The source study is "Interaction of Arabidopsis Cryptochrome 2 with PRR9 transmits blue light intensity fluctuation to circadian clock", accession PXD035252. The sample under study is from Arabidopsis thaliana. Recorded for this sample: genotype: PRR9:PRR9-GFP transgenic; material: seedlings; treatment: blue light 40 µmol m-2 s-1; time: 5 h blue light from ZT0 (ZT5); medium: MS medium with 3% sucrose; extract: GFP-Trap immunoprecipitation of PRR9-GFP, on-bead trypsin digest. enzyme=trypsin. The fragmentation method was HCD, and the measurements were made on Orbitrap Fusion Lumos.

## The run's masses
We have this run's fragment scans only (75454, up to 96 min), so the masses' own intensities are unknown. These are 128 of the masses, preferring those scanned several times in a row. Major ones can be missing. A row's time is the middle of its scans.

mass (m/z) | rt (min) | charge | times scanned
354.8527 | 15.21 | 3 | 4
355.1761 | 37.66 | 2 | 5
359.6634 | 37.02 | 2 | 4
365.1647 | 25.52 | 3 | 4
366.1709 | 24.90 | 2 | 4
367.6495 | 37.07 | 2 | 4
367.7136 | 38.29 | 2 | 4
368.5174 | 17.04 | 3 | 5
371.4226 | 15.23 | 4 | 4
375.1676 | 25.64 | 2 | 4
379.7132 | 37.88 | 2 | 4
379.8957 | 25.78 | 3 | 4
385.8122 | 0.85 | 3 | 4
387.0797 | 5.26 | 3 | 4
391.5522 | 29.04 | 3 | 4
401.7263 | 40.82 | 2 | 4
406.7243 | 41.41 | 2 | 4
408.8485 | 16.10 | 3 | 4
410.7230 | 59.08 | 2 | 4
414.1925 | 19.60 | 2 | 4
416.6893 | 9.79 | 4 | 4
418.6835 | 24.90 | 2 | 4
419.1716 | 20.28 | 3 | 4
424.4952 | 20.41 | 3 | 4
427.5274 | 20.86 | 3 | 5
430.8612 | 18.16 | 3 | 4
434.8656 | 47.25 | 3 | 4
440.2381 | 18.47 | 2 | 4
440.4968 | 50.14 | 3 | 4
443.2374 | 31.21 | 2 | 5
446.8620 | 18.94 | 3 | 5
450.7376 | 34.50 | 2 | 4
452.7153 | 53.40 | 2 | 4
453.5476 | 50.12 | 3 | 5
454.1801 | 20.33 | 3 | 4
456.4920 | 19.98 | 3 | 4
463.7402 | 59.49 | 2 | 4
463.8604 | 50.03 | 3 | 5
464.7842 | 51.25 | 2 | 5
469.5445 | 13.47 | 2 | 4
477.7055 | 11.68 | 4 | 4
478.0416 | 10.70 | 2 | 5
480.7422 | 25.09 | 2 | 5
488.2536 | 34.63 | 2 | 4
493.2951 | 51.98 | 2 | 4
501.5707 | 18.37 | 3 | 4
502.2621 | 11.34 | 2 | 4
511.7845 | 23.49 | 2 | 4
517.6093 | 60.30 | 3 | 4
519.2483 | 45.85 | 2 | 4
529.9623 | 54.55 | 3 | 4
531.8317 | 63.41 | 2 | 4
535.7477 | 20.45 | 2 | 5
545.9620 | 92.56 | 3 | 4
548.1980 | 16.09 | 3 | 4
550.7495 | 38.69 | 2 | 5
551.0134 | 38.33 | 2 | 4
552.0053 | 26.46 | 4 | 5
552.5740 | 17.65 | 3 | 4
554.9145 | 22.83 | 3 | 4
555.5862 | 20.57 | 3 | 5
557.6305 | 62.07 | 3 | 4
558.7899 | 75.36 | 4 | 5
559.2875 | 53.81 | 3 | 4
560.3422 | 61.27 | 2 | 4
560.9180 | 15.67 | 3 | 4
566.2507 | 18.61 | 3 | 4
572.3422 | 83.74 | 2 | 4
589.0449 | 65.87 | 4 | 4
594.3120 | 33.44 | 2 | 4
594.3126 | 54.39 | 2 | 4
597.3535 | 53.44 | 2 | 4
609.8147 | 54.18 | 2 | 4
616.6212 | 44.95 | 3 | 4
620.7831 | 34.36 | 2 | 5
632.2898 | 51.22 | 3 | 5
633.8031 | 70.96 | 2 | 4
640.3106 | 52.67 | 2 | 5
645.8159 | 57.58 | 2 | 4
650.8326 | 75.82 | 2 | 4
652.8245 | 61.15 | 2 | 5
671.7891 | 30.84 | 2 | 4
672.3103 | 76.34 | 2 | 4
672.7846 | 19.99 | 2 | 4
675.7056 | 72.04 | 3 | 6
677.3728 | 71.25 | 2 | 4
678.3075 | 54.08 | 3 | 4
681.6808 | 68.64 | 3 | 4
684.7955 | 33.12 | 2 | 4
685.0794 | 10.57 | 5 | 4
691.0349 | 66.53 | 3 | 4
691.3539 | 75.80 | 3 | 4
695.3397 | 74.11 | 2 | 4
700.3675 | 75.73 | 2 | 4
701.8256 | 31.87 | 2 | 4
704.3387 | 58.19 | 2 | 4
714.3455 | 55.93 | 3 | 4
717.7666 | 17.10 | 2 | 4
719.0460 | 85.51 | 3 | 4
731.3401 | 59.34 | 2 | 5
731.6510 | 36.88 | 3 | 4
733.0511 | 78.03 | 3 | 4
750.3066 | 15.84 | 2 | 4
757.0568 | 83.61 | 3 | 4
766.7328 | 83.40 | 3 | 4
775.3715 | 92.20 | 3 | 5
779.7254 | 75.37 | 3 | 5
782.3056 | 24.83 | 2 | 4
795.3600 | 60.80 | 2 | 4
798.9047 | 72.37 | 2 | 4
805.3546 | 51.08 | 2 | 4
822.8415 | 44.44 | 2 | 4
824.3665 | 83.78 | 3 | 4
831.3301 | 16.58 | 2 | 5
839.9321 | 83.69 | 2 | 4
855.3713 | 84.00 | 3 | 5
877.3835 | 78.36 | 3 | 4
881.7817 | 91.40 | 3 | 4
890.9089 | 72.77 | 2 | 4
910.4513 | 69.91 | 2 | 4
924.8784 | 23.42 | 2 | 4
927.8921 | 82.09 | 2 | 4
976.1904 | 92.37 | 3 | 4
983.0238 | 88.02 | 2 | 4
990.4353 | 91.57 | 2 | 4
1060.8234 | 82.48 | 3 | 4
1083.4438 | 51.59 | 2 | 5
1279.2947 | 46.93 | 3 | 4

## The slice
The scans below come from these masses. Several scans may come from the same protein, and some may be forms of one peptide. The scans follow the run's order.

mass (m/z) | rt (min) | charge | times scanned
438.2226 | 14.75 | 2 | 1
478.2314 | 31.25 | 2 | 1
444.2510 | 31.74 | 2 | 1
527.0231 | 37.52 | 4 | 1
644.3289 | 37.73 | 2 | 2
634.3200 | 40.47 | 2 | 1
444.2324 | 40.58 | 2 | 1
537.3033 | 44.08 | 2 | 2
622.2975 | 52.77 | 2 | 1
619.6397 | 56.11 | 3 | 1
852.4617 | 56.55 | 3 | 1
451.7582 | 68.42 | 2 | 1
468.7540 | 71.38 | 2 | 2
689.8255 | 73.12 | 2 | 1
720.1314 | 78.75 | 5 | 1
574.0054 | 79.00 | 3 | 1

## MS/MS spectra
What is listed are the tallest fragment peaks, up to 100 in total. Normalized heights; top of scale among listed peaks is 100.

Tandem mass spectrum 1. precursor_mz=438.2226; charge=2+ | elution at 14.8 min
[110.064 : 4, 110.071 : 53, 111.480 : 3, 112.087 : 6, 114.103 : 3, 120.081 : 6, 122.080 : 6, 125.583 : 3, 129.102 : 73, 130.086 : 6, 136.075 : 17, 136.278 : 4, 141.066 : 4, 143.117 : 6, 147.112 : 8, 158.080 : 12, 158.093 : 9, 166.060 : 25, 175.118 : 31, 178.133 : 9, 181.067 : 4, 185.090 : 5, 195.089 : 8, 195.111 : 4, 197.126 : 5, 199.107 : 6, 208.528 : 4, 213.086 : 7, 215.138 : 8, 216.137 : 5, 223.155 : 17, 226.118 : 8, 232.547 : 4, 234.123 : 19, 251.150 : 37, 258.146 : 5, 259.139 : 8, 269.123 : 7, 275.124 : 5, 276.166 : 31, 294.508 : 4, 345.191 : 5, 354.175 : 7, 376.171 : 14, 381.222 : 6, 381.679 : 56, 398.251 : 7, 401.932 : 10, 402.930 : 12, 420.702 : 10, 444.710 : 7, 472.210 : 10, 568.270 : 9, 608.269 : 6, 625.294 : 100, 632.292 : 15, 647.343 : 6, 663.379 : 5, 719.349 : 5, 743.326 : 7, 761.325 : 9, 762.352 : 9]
Best candidate: LHGYETR
Assignment confidence: secure
Source protein: Protein unc-13 homolog (PATROL1, Q8RX56)
Peak labels: 110.07 Imm-H, 112.09 Imm-R-NH3, 136.08 Imm-Y, 158.09 y(1)-NH3, 175.12 y(1), 195.09 internal HG, 223.16 a(2), 251.15 b(2), 259.14 y(2)-NH3, 276.17 y(2), 381.68 y(6)^2+, 568.27 y(4), 608.27 y(5)-NH3, 625.29 y(5), 762.35 y(6)

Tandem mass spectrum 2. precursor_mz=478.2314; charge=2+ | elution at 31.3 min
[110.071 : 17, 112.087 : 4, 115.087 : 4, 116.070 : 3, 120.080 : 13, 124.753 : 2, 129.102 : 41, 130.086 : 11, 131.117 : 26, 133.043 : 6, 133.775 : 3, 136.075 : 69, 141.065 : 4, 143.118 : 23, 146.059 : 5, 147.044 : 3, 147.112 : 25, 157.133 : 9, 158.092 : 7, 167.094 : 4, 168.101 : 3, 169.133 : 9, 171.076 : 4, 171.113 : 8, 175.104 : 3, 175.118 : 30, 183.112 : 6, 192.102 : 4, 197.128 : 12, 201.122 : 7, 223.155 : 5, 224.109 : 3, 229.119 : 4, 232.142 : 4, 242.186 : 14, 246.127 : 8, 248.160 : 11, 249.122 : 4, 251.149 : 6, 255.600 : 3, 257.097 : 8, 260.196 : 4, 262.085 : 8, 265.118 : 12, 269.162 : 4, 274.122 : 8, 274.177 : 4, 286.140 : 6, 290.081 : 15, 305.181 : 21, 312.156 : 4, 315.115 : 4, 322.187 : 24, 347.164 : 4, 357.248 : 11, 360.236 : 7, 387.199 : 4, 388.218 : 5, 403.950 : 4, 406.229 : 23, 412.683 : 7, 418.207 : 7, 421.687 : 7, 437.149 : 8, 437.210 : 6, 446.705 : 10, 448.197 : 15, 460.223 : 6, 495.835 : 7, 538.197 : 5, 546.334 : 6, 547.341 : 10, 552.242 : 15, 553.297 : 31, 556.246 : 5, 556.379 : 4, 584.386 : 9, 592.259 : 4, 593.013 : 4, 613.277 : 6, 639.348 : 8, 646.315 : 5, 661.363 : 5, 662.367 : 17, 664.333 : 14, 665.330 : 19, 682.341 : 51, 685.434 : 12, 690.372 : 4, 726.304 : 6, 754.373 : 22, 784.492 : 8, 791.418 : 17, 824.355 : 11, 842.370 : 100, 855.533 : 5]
Best candidate: IC[+57.0215]EFTGTK
Assignment confidence: secure
Source protein: Protein unc-13 homolog (PATROL1, Q8RX56)
Peak labels: 120.08 Imm-F, 129.10 y(1)-H2O, 130.09 y(1)-NH3, 133.04 Imm-C(cam), 147.11 y(1), 246.13 a(2), 248.16 y(2), 274.12 b(2), 305.18 y(3), 388.22 y(4)-H2O, 406.23 y(4), 412.68 y(7)-H2O^2+, 421.69 y(7)^2+, 437.15 internal C[+57.0215]EF, 538.20 internal C[+57.0215]EFT, 553.30 y(5), 664.33 y(6)-H2O, 682.34 y(6), 824.36 y(7)-H2O, 842.37 y(7)
Likely also present: VADLAKPLK (2+, m/z 477.80): 171.11 b(2), 260.20 y(2), 286.14 b(3), 357.25 y(3), 556.38 y(5), 784.49 y(7), 855.53 y(8)

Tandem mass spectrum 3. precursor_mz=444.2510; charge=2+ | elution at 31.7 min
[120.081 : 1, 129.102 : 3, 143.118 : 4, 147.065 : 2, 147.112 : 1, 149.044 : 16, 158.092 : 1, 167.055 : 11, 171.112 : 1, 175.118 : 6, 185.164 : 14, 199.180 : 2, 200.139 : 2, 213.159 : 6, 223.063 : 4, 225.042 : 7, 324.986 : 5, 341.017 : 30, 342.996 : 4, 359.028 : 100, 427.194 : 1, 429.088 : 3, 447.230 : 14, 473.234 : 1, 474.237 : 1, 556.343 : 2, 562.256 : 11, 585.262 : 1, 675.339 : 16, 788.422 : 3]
Best candidate: VLLDGGASR
Assignment confidence: secure
Source protein: Protein unc-13 homolog (PATROL1, Q8RX56)
Peak labels: 158.09 y(1)-NH3, 175.12 y(1), 185.16 a(2), 213.16 b(2), 447.23 y(5), 562.26 y(6), 675.34 y(7), 788.42 y(8)

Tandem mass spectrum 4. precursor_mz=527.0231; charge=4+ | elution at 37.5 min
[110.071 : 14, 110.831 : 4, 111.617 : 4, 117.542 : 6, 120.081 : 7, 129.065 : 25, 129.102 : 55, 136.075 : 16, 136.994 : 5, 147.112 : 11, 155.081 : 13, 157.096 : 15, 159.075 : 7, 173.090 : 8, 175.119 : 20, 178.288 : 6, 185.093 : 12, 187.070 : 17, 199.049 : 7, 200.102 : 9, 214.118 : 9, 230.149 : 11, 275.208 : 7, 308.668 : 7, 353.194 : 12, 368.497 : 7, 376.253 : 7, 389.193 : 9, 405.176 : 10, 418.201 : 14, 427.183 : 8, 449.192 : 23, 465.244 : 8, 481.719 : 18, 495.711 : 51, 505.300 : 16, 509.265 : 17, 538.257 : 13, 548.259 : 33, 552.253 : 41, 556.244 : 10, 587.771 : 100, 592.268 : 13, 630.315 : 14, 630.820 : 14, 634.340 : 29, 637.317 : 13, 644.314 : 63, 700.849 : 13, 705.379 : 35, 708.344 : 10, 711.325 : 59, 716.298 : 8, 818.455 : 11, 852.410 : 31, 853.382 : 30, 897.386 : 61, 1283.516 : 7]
Best candidate: SDRNNEHHLALLAEETKK
Assignment confidence: secure
Source protein: Protein unc-13 homolog (PATROL1, Q8RX56)
Peak labels: 110.07 Imm-H, 129.10 y(1)-H2O, 147.11 y(1), 275.21 y(2), 308.67 y(5)-H2O^2+, 353.19 y(6)^2+, 376.25 y(3), 427.18 b(7)^2+, 495.71 b(8)^2+, 505.30 y(4), 552.25 b(9)^2+, 587.77 b(10)^2+, 634.34 y(5), 644.31 b(11)^2+, 700.85 b(12)^2+, 705.38 y(6), 716.30 b(6), 818.46 y(7)

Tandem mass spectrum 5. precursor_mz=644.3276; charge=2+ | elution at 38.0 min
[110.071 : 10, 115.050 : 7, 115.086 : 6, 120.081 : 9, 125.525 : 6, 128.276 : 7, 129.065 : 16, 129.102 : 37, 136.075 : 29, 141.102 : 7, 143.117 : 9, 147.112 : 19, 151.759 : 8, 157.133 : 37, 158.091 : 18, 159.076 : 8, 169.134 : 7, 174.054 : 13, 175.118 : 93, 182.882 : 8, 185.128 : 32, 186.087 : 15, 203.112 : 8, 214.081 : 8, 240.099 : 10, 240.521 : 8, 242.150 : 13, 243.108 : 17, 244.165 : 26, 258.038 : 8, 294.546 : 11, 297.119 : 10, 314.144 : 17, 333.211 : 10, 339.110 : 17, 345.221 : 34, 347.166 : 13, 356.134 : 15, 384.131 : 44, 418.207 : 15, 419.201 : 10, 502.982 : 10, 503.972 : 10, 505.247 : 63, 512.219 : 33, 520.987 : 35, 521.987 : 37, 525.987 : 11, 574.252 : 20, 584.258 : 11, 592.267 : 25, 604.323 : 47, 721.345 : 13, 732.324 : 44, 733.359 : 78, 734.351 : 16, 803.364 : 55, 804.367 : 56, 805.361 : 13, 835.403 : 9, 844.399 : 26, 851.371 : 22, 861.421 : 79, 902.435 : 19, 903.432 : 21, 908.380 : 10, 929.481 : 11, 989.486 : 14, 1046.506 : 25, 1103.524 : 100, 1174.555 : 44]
Best candidate: IAGGQQEVC[+57.0215]GIR
Assignment confidence: secure
Source protein: Stromal cell-derived factor 2-like protein (SDF2, Q93ZE8)
Peak labels: 115.05 internal GG, 129.07 internal AG, 157.13 a(2), 158.09 y(1)-NH3, 175.12 y(1), 185.13 b(2), 186.09 internal GQ, 242.15 b(3), 243.11 internal GGQ, 314.14 internal GQQ, 345.22 y(3), 505.25 y(4), 604.32 y(5), 733.36 y(6), 844.40 y(7)-NH3, 861.42 y(7), 989.49 y(8), 1046.51 y(9), 1103.52 y(10), 1174.56 y(11)

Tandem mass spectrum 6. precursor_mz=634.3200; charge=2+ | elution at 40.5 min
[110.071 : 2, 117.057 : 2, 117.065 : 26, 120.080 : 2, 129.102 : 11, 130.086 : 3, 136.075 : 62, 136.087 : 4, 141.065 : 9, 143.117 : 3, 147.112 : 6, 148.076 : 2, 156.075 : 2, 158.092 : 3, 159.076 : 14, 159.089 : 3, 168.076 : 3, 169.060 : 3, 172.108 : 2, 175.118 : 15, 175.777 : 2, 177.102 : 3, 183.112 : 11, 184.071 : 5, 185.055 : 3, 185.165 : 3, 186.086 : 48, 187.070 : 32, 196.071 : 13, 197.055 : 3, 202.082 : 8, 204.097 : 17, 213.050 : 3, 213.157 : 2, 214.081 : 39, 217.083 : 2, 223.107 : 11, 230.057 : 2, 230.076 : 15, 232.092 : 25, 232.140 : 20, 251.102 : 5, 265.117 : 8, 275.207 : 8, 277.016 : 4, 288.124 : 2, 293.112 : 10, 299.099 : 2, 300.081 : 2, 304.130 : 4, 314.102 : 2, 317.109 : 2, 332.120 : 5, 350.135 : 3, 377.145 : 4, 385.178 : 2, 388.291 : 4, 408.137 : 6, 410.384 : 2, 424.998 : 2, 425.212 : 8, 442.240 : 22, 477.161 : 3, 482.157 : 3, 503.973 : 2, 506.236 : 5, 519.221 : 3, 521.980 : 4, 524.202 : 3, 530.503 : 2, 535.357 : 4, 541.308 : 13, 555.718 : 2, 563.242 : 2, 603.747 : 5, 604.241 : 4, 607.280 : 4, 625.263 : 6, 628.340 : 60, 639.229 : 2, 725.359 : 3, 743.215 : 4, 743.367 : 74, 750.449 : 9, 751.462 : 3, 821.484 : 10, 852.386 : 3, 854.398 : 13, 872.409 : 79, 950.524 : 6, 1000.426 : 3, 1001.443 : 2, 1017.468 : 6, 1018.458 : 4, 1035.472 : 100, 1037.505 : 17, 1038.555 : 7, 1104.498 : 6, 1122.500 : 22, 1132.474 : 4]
Best candidate: NDSEASQFLKK with an M+1 precursor
Assignment confidence: probable
Source protein: Protein unc-13 homolog (PATROL1, Q8RX56)
Peak labels: 120.08 Imm-F, 129.10 y(1)-H2O, 130.09 y(1)-NH3, 147.11 y(1), 202.08 a(2), 213.05 b(2)-NH3, 230.08 b(2), 275.21 y(2), 299.10 b(3)-H2O, 300.08 b(3)-NH3, 317.11 b(3), 388.29 y(3), 535.36 y(4), 750.45 y(6), 821.48 y(7), 950.52 y(8)

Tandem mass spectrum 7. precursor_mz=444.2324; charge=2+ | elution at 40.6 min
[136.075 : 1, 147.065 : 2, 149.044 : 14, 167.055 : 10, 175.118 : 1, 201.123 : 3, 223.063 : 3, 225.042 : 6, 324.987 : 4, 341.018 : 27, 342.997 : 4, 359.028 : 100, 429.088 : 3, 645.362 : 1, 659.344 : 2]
Best candidate: DINAALDR
Assignment confidence: probable
Source protein: Protein unc-13 homolog (PATROL1, Q8RX56)
Peak labels: 175.12 y(1), 201.12 a(2), 659.34 y(6)

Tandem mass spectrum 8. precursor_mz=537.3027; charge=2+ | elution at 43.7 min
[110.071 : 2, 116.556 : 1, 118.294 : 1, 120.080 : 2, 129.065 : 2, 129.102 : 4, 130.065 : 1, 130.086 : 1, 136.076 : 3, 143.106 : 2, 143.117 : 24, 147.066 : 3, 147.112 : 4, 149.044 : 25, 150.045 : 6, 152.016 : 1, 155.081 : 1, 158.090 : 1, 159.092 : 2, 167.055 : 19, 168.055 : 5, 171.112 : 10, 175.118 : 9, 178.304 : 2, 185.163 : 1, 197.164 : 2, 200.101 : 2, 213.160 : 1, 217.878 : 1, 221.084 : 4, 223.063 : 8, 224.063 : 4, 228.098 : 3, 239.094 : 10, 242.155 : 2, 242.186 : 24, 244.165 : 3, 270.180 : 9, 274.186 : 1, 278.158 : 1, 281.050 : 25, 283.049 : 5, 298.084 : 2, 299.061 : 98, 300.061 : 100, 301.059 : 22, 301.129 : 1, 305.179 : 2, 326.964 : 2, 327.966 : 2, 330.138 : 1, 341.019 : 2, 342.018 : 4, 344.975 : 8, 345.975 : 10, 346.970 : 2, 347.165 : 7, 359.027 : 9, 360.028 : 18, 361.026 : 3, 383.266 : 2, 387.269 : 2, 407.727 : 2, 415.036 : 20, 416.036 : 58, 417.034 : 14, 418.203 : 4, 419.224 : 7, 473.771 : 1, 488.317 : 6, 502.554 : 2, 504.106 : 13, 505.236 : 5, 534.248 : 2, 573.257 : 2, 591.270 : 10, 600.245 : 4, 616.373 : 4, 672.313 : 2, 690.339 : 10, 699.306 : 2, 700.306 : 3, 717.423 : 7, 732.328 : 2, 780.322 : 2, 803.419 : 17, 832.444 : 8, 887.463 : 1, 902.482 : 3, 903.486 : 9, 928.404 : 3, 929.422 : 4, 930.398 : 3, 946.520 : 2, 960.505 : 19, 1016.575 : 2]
Best candidate: LGADTQTLVR
Assignment confidence: probable
Source protein: Protein unc-13 homolog (PATROL1, Q8RX56)
Peak labels: 143.12 a(2), 158.09 y(1)-NH3, 171.11 b(2), 175.12 y(1), 274.19 y(2), 387.27 y(3), 407.73 y(7)-H2O^2+, 488.32 y(4), 616.37 y(5), 717.42 y(6), 832.44 y(7), 903.49 y(8), 960.51 y(9)

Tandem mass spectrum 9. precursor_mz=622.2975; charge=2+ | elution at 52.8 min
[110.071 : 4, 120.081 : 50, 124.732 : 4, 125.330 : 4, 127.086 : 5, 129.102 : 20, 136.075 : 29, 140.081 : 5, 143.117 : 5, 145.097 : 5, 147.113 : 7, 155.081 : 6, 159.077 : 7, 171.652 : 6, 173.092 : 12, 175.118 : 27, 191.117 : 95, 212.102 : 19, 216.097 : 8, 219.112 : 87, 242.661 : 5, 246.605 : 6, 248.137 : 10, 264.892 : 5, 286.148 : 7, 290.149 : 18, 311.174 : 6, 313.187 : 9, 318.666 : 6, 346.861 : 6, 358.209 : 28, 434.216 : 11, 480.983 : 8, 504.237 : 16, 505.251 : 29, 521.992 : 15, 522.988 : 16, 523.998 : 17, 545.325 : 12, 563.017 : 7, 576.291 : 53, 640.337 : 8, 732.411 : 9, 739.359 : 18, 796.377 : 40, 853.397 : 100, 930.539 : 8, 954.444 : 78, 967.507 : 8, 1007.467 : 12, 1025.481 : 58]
Best candidate: AFATGGYAAMQR
Assignment confidence: secure
Source protein: Phospho-2-dehydro-3-deoxyheptonate aldolase (At1g22410, Q9SK84)
Peak labels: 120.08 Imm-F, 136.08 Imm-Y, 145.10 internal AT-CO, 155.08 internal AT-H2O, 159.08 internal TG, 173.09 internal AT, 175.12 y(1), 191.12 a(2), 216.10 internal TGG, 219.11 b(2), 286.15 y(2)-NH3, 290.15 b(3), 434.22 y(3), 504.24 y(10)-H2O^2+, 505.25 y(4), 576.29 y(5), 739.36 y(6), 796.38 y(7), 853.40 y(8), 954.44 y(9), 1007.47 y(10)-H2O, 1025.48 y(10)

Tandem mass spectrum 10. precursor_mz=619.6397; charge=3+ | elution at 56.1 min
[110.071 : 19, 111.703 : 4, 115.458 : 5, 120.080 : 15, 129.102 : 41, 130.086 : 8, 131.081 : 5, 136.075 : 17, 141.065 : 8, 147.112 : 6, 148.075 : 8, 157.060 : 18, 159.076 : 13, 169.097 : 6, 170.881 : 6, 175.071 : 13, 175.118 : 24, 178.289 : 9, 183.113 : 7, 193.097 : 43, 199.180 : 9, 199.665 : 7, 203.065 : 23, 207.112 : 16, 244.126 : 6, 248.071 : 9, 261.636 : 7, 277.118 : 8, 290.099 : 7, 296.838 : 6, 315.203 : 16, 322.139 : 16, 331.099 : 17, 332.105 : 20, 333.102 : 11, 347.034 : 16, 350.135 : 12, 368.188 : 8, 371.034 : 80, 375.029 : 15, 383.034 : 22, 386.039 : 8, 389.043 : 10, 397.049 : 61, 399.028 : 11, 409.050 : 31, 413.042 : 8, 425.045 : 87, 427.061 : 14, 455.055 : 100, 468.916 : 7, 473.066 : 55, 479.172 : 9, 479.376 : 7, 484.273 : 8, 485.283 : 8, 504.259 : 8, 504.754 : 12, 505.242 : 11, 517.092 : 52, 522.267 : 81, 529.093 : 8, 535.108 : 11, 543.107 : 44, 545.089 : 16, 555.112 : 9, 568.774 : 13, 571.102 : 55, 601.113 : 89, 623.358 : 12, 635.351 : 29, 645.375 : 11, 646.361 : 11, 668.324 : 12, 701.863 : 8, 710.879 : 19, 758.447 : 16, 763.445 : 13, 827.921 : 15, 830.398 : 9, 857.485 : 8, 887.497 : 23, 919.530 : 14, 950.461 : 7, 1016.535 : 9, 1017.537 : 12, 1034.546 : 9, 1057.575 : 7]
Best candidate: SDSFEEKDGVKLPSYR
Assignment confidence: secure
Source protein: Phospho-2-dehydro-3-deoxyheptonate aldolase (At1g22410, Q9SK84)
Peak labels: 120.08 Imm-F, 136.08 Imm-Y, 175.07 a(2), 175.12 y(1), 203.07 b(2), 261.64 y(4)^2+, 290.10 b(3), 350.14 internal DSF, 504.26 y(4)-H2O, 505.24 y(4)-NH3, 522.27 y(4), 635.35 y(5), 646.36 y(11)^2+, 668.32 b(12)^2+, 701.86 y(12)-H2O^2+, 710.88 y(12)^2+, 763.45 y(6), 827.92 y(14)^2+, 919.53 y(8), 1016.54 y(9)-H2O, 1017.54 y(9)-NH3, 1034.55 y(9)

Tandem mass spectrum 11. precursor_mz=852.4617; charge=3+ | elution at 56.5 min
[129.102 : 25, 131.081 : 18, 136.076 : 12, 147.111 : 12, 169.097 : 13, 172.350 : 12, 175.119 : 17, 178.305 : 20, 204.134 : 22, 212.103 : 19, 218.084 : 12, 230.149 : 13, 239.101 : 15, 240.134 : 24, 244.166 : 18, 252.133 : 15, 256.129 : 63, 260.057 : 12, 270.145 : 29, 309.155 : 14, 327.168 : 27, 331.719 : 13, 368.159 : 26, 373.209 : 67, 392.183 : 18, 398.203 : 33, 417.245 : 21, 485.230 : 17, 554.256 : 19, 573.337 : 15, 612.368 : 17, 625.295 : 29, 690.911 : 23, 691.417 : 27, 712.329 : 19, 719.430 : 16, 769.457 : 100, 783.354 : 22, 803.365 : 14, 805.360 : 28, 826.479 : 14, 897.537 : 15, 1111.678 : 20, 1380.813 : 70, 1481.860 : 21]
Best candidate: [+57.0215]-TPAASSASAATTTPATLTKPVGVNVGK
Assignment confidence: favoured
Source protein: Phospho-2-dehydro-3-deoxyheptonate aldolase (At1g22410, Q9SK84), if the peptide is right
Peak labels: 129.10 y(1)-H2O, 131.08 a(1), 147.11 y(1), 169.10 internal PA, 204.13 y(2), 230.15 internal TK, 240.13 internal PAA, 252.13 internal TPA-H2O, 256.13 b(2), 270.15 internal TPA, 309.16 b(3)-H2O, 327.17 b(3), 398.20 b(4), 417.25 y(4), 485.23 b(5), 554.26 b(6)-H2O, 573.34 y(6), 612.37 internal PATLTK, 625.30 b(7)-H2O, 690.91 y(14)^2+, 691.42 y(14)^2+ M+1, 712.33 b(8)-H2O, 769.46 y(8), 783.35 b(9)-H2O, 897.54 y(9), 1111.68 y(11), 1380.81 y(14), 1481.86 y(15)

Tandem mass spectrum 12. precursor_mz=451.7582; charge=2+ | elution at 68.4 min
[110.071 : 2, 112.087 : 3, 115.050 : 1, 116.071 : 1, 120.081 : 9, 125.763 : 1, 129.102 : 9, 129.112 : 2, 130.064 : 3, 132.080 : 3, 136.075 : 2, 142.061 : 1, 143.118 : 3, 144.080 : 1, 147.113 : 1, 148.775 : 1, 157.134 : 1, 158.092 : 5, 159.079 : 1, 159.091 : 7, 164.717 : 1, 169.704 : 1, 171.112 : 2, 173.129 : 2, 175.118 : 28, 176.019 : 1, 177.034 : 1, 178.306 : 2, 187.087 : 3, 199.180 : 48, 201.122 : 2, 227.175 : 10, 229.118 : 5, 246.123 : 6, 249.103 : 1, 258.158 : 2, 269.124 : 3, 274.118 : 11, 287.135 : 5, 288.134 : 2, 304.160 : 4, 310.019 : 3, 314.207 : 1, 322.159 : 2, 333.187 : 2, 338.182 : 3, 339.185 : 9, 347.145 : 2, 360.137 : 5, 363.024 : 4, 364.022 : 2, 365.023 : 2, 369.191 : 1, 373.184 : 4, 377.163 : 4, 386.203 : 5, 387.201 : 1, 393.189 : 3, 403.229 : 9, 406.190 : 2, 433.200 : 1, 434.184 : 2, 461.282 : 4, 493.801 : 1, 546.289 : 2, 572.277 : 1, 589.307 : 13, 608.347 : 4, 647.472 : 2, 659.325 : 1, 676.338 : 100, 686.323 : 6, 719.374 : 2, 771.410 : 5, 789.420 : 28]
Best candidate: ILSWVER
Assignment confidence: secure
Source protein: Protein unc-13 homolog (PATROL1, Q8RX56)
Peak labels: 112.09 Imm-R-NH3, 129.11 Imm-R, 158.09 y(1)-NH3, 159.09 Imm-W, 173.13 internal LS-CO, 175.12 y(1), 199.18 a(2), 201.12 internal LS, 227.18 b(2), 229.12 internal VE, 246.12 internal SW-CO, 274.12 internal SW, 287.14 y(2)-NH3, 304.16 y(2), 314.21 b(3), 369.19 internal LSW-H2O, 373.18 internal SWV, 386.20 y(3)-NH3, 387.20 internal LSW, 403.23 y(3), 572.28 y(4)-NH3, 589.31 y(4), 676.34 y(5), 771.41 y(6)-H2O, 789.42 y(6)

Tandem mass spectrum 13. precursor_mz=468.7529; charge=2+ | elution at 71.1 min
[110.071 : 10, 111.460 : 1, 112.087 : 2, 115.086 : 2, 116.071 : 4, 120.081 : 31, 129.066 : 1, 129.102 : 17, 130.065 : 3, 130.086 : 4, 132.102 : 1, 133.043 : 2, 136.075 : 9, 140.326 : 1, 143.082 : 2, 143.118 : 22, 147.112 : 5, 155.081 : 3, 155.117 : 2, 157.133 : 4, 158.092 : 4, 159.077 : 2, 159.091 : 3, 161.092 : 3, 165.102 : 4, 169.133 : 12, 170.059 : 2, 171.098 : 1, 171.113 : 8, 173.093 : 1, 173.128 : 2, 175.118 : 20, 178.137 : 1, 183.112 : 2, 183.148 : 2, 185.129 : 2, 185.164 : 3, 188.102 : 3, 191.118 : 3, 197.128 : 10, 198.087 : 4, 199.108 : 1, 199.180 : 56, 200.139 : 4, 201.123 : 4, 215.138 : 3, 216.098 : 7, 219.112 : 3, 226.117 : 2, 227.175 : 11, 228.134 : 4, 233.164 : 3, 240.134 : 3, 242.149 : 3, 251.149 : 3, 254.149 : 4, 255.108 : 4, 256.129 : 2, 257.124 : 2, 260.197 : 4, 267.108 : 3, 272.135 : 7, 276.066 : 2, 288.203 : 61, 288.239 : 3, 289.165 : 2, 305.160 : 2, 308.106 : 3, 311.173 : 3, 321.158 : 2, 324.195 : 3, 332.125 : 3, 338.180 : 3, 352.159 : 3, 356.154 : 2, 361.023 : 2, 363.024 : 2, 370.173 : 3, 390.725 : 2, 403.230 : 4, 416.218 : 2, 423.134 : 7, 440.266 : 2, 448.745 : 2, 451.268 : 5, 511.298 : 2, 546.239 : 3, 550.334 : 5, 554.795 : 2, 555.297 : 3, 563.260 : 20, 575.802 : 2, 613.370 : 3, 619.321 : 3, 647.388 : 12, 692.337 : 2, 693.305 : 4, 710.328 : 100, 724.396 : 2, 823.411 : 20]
Best candidate: IIFC[+57.0215]DLR
Assignment confidence: secure
Source protein: Protein unc-13 homolog (PATROL1, Q8RX56)
Peak labels: 112.09 Imm-R-NH3, 120.08 Imm-F, 133.04 Imm-C(cam), 158.09 y(1)-NH3, 175.12 y(1), 199.18 a(2), 227.18 b(2), 276.07 internal C[+57.0215]D, 288.20 y(2), 308.11 internal FC[+57.0215], 403.23 y(3), 423.13 internal FC[+57.0215]D, 563.26 y(4), 693.31 y(5)-NH3, 710.33 y(5), 823.41 y(6)

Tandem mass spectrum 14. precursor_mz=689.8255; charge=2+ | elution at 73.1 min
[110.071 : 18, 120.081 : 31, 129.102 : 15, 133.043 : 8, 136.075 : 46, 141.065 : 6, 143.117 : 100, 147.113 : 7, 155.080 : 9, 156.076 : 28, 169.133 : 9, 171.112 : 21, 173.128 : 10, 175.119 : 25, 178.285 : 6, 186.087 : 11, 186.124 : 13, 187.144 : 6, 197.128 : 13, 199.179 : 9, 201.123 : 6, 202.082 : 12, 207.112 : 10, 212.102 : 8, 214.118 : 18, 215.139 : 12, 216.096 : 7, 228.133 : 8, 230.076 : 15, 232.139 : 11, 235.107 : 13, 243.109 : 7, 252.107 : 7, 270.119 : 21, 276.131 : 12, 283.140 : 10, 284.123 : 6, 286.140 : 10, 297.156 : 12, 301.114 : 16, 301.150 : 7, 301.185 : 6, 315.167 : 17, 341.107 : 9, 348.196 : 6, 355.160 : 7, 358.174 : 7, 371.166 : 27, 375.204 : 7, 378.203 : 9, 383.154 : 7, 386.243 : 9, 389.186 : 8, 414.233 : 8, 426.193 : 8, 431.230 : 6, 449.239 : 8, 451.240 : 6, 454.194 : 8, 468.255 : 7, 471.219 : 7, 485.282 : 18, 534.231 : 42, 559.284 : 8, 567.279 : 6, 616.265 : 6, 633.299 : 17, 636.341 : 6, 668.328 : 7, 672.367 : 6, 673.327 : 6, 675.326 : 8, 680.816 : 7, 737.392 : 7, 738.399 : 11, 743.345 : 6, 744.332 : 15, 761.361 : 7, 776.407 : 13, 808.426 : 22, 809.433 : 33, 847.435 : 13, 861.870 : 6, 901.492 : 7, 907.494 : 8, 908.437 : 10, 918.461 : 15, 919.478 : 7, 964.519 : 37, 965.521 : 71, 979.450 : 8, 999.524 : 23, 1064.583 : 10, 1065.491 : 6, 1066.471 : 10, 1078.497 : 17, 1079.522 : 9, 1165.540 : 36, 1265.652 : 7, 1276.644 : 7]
Best candidate: GIDNAFQVYTNH
Assignment confidence: secure
Source protein: Protein unc-13 homolog (PATROL1, Q8RX56)
Peak labels: 110.07 Imm-H, 120.08 Imm-F, 136.08 Imm-Y, 143.12 a(2), 156.08 y(1), 171.11 b(2), 252.11 y(2)-H2O, 270.12 y(2), 286.14 b(3), 301.11 internal DNA, 371.17 y(3), 375.20 internal FQV, 383.15 b(4)-NH3, 454.19 b(5)-NH3, 471.22 b(5), 534.23 y(4), 616.27 y(5)-NH3, 633.30 y(5), 680.82 p-H2O^2+, 743.35 y(6)-H2O, 744.33 y(6)-NH3, 761.36 y(6), 979.45 y(8)

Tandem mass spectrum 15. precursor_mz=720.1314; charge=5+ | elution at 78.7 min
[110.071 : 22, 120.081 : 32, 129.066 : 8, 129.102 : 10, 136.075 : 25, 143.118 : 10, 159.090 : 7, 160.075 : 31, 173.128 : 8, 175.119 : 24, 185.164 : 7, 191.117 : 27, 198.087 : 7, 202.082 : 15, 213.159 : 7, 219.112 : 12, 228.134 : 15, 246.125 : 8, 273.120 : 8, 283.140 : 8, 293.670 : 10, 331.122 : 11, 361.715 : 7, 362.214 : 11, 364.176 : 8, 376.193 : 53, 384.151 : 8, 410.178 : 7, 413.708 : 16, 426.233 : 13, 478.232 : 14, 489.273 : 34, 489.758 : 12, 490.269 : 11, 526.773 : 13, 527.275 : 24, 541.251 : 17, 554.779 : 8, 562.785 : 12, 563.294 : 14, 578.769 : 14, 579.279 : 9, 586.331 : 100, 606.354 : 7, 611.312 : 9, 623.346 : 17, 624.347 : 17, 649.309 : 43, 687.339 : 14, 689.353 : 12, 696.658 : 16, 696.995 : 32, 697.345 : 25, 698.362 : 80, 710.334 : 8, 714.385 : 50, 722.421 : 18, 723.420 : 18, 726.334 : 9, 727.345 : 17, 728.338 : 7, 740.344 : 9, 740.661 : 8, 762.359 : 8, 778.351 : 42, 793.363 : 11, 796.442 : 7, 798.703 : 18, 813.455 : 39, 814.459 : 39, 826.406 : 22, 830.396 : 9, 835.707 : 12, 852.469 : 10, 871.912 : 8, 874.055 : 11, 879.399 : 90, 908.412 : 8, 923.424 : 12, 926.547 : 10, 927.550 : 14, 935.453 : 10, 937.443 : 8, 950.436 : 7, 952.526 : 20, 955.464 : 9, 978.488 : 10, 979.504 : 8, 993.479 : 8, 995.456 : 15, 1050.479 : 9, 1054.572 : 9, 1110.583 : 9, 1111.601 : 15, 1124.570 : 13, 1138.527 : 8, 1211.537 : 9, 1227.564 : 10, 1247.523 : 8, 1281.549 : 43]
Best candidate: AFFDVHEQEGSHPGGIHLEMTGQNVTEC[+57.0215]IGGSR
Assignment confidence: probable
Source protein: Phospho-2-dehydro-3-deoxyheptonate aldolase (At1g22410, Q9SK84)
Peak labels: 110.07 Imm-H, 120.08 Imm-F, 175.12 y(1), 191.12 a(2), 202.08 internal GGS, 219.11 b(2), 228.13 internal GGI, 376.19 y(4), 489.27 y(5), 649.31 y(6), 696.66 b(19)^3+, 697.00 b(19)^3+ M+1, 740.34 b(20)^3+, 778.35 y(7), 835.71 b(23)^3+, 879.40 y(8), 923.42 b(17)^2+, 1247.52 b(11)

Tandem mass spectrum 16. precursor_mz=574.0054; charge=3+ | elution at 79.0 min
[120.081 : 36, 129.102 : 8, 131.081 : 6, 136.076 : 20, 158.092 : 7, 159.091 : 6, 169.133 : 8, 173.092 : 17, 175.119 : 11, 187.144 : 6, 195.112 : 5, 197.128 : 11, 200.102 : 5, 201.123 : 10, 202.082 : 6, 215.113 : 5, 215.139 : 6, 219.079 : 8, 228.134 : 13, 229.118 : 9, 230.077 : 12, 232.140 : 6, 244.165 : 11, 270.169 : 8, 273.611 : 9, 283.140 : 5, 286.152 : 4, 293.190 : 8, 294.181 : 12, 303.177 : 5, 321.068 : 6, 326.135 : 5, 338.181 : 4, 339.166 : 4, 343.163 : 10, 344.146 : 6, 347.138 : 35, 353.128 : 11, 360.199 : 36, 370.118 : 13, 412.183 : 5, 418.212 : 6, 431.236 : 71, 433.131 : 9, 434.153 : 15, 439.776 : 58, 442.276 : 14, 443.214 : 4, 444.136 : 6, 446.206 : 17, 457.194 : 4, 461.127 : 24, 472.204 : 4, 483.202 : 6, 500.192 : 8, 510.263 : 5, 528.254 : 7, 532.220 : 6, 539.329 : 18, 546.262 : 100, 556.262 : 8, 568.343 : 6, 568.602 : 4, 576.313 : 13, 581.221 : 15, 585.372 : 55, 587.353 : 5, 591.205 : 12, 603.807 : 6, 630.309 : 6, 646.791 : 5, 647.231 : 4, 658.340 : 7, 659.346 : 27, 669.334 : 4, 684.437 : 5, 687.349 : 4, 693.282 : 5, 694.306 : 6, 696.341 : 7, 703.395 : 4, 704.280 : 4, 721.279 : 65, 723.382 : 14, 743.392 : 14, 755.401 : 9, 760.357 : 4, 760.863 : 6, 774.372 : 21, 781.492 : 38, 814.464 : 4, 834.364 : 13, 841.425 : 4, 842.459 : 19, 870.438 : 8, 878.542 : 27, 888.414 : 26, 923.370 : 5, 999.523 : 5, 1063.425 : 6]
Best candidate: LASKDDLVPPVPVLTR
Assignment confidence: probable
Source protein: Protein unc-13 homolog (PATROL1, Q8RX56)
Peak labels: 158.09 y(1)-NH3, 175.12 y(1), 244.17 a(3), 293.19 y(5)^2+, 294.18 internal VPP, 344.15 internal DDL, 439.78 y(8)^2+, 443.21 internal DDLV, 568.34 y(5)-NH3, 585.37 y(5), 630.31 b(6), 684.44 y(6), 743.39 b(7), 781.49 y(7), 814.46 a(8), 842.46 b(8), 878.54 y(8)
Likely also present: KLEAAGQGPFFGFQPK (3+, m/z 574.64): 576.31 y(5), 723.38 y(6), 755.40 b(8), 999.52 b(10)

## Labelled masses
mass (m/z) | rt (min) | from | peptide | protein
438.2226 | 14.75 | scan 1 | LHGYETR | PATROL1
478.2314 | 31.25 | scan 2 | IC[+57.0215]EFTGTK | PATROL1
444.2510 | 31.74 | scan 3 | VLLDGGASR | PATROL1
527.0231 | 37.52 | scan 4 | SDRNNEHHLALLAEETKK | PATROL1
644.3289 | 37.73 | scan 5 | IAGGQQEVC[+57.0215]GIR | SDF2
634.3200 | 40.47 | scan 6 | NDSEASQFLKK with an M+1 precursor | PATROL1
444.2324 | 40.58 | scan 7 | DINAALDR | PATROL1
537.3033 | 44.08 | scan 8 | LGADTQTLVR | PATROL1
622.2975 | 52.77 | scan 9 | AFATGGYAAMQR | Phospho-2-dehydro-3-deoxyheptonate aldolase (Q9SK84)
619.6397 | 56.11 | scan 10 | SDSFEEKDGVKLPSYR | Phospho-2-dehydro-3-deoxyheptonate aldolase (Q9SK84)
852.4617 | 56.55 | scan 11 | [+57.0215]-TPAASSASAATTTPATLTKPVGVNVGK (uncertain) | Phospho-2-dehydro-3-deoxyheptonate aldolase (Q9SK84), if the peptide is right
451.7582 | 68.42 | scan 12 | ILSWVER | PATROL1
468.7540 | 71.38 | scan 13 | IIFC[+57.0215]DLR | PATROL1
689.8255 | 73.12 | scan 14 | GIDNAFQVYTNH | PATROL1
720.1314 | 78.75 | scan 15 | AFFDVHEQEGSHPGGIHLEMTGQNVTEC[+57.0215]IGGSR | Phospho-2-dehydro-3-deoxyheptonate aldolase (Q9SK84)
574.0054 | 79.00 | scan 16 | LASKDDLVPPVPVLTR | PATROL1

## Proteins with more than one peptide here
- Scans 1, 2, 3, 4, 6, 7, 8, 12, 13, 14 and 16: 11 peptides of Protein unc-13 homolog (PATROL1, Q8RX56). These scans cover residues 595-612, 720-726, 778-789, 794-809, 905-927, 985-993, 1039-1045, 1067-1076 and 1082-1092 of its 1101 residues.
- Scans 9, 10 and 15: 3 peptides of Phospho-2-dehydro-3-deoxyheptonate aldolase (At1g22410, Q9SK84). These scans cover residues 188-203, 240-251 and 447-479 of its 527 residues. Scan 11 may belong here too.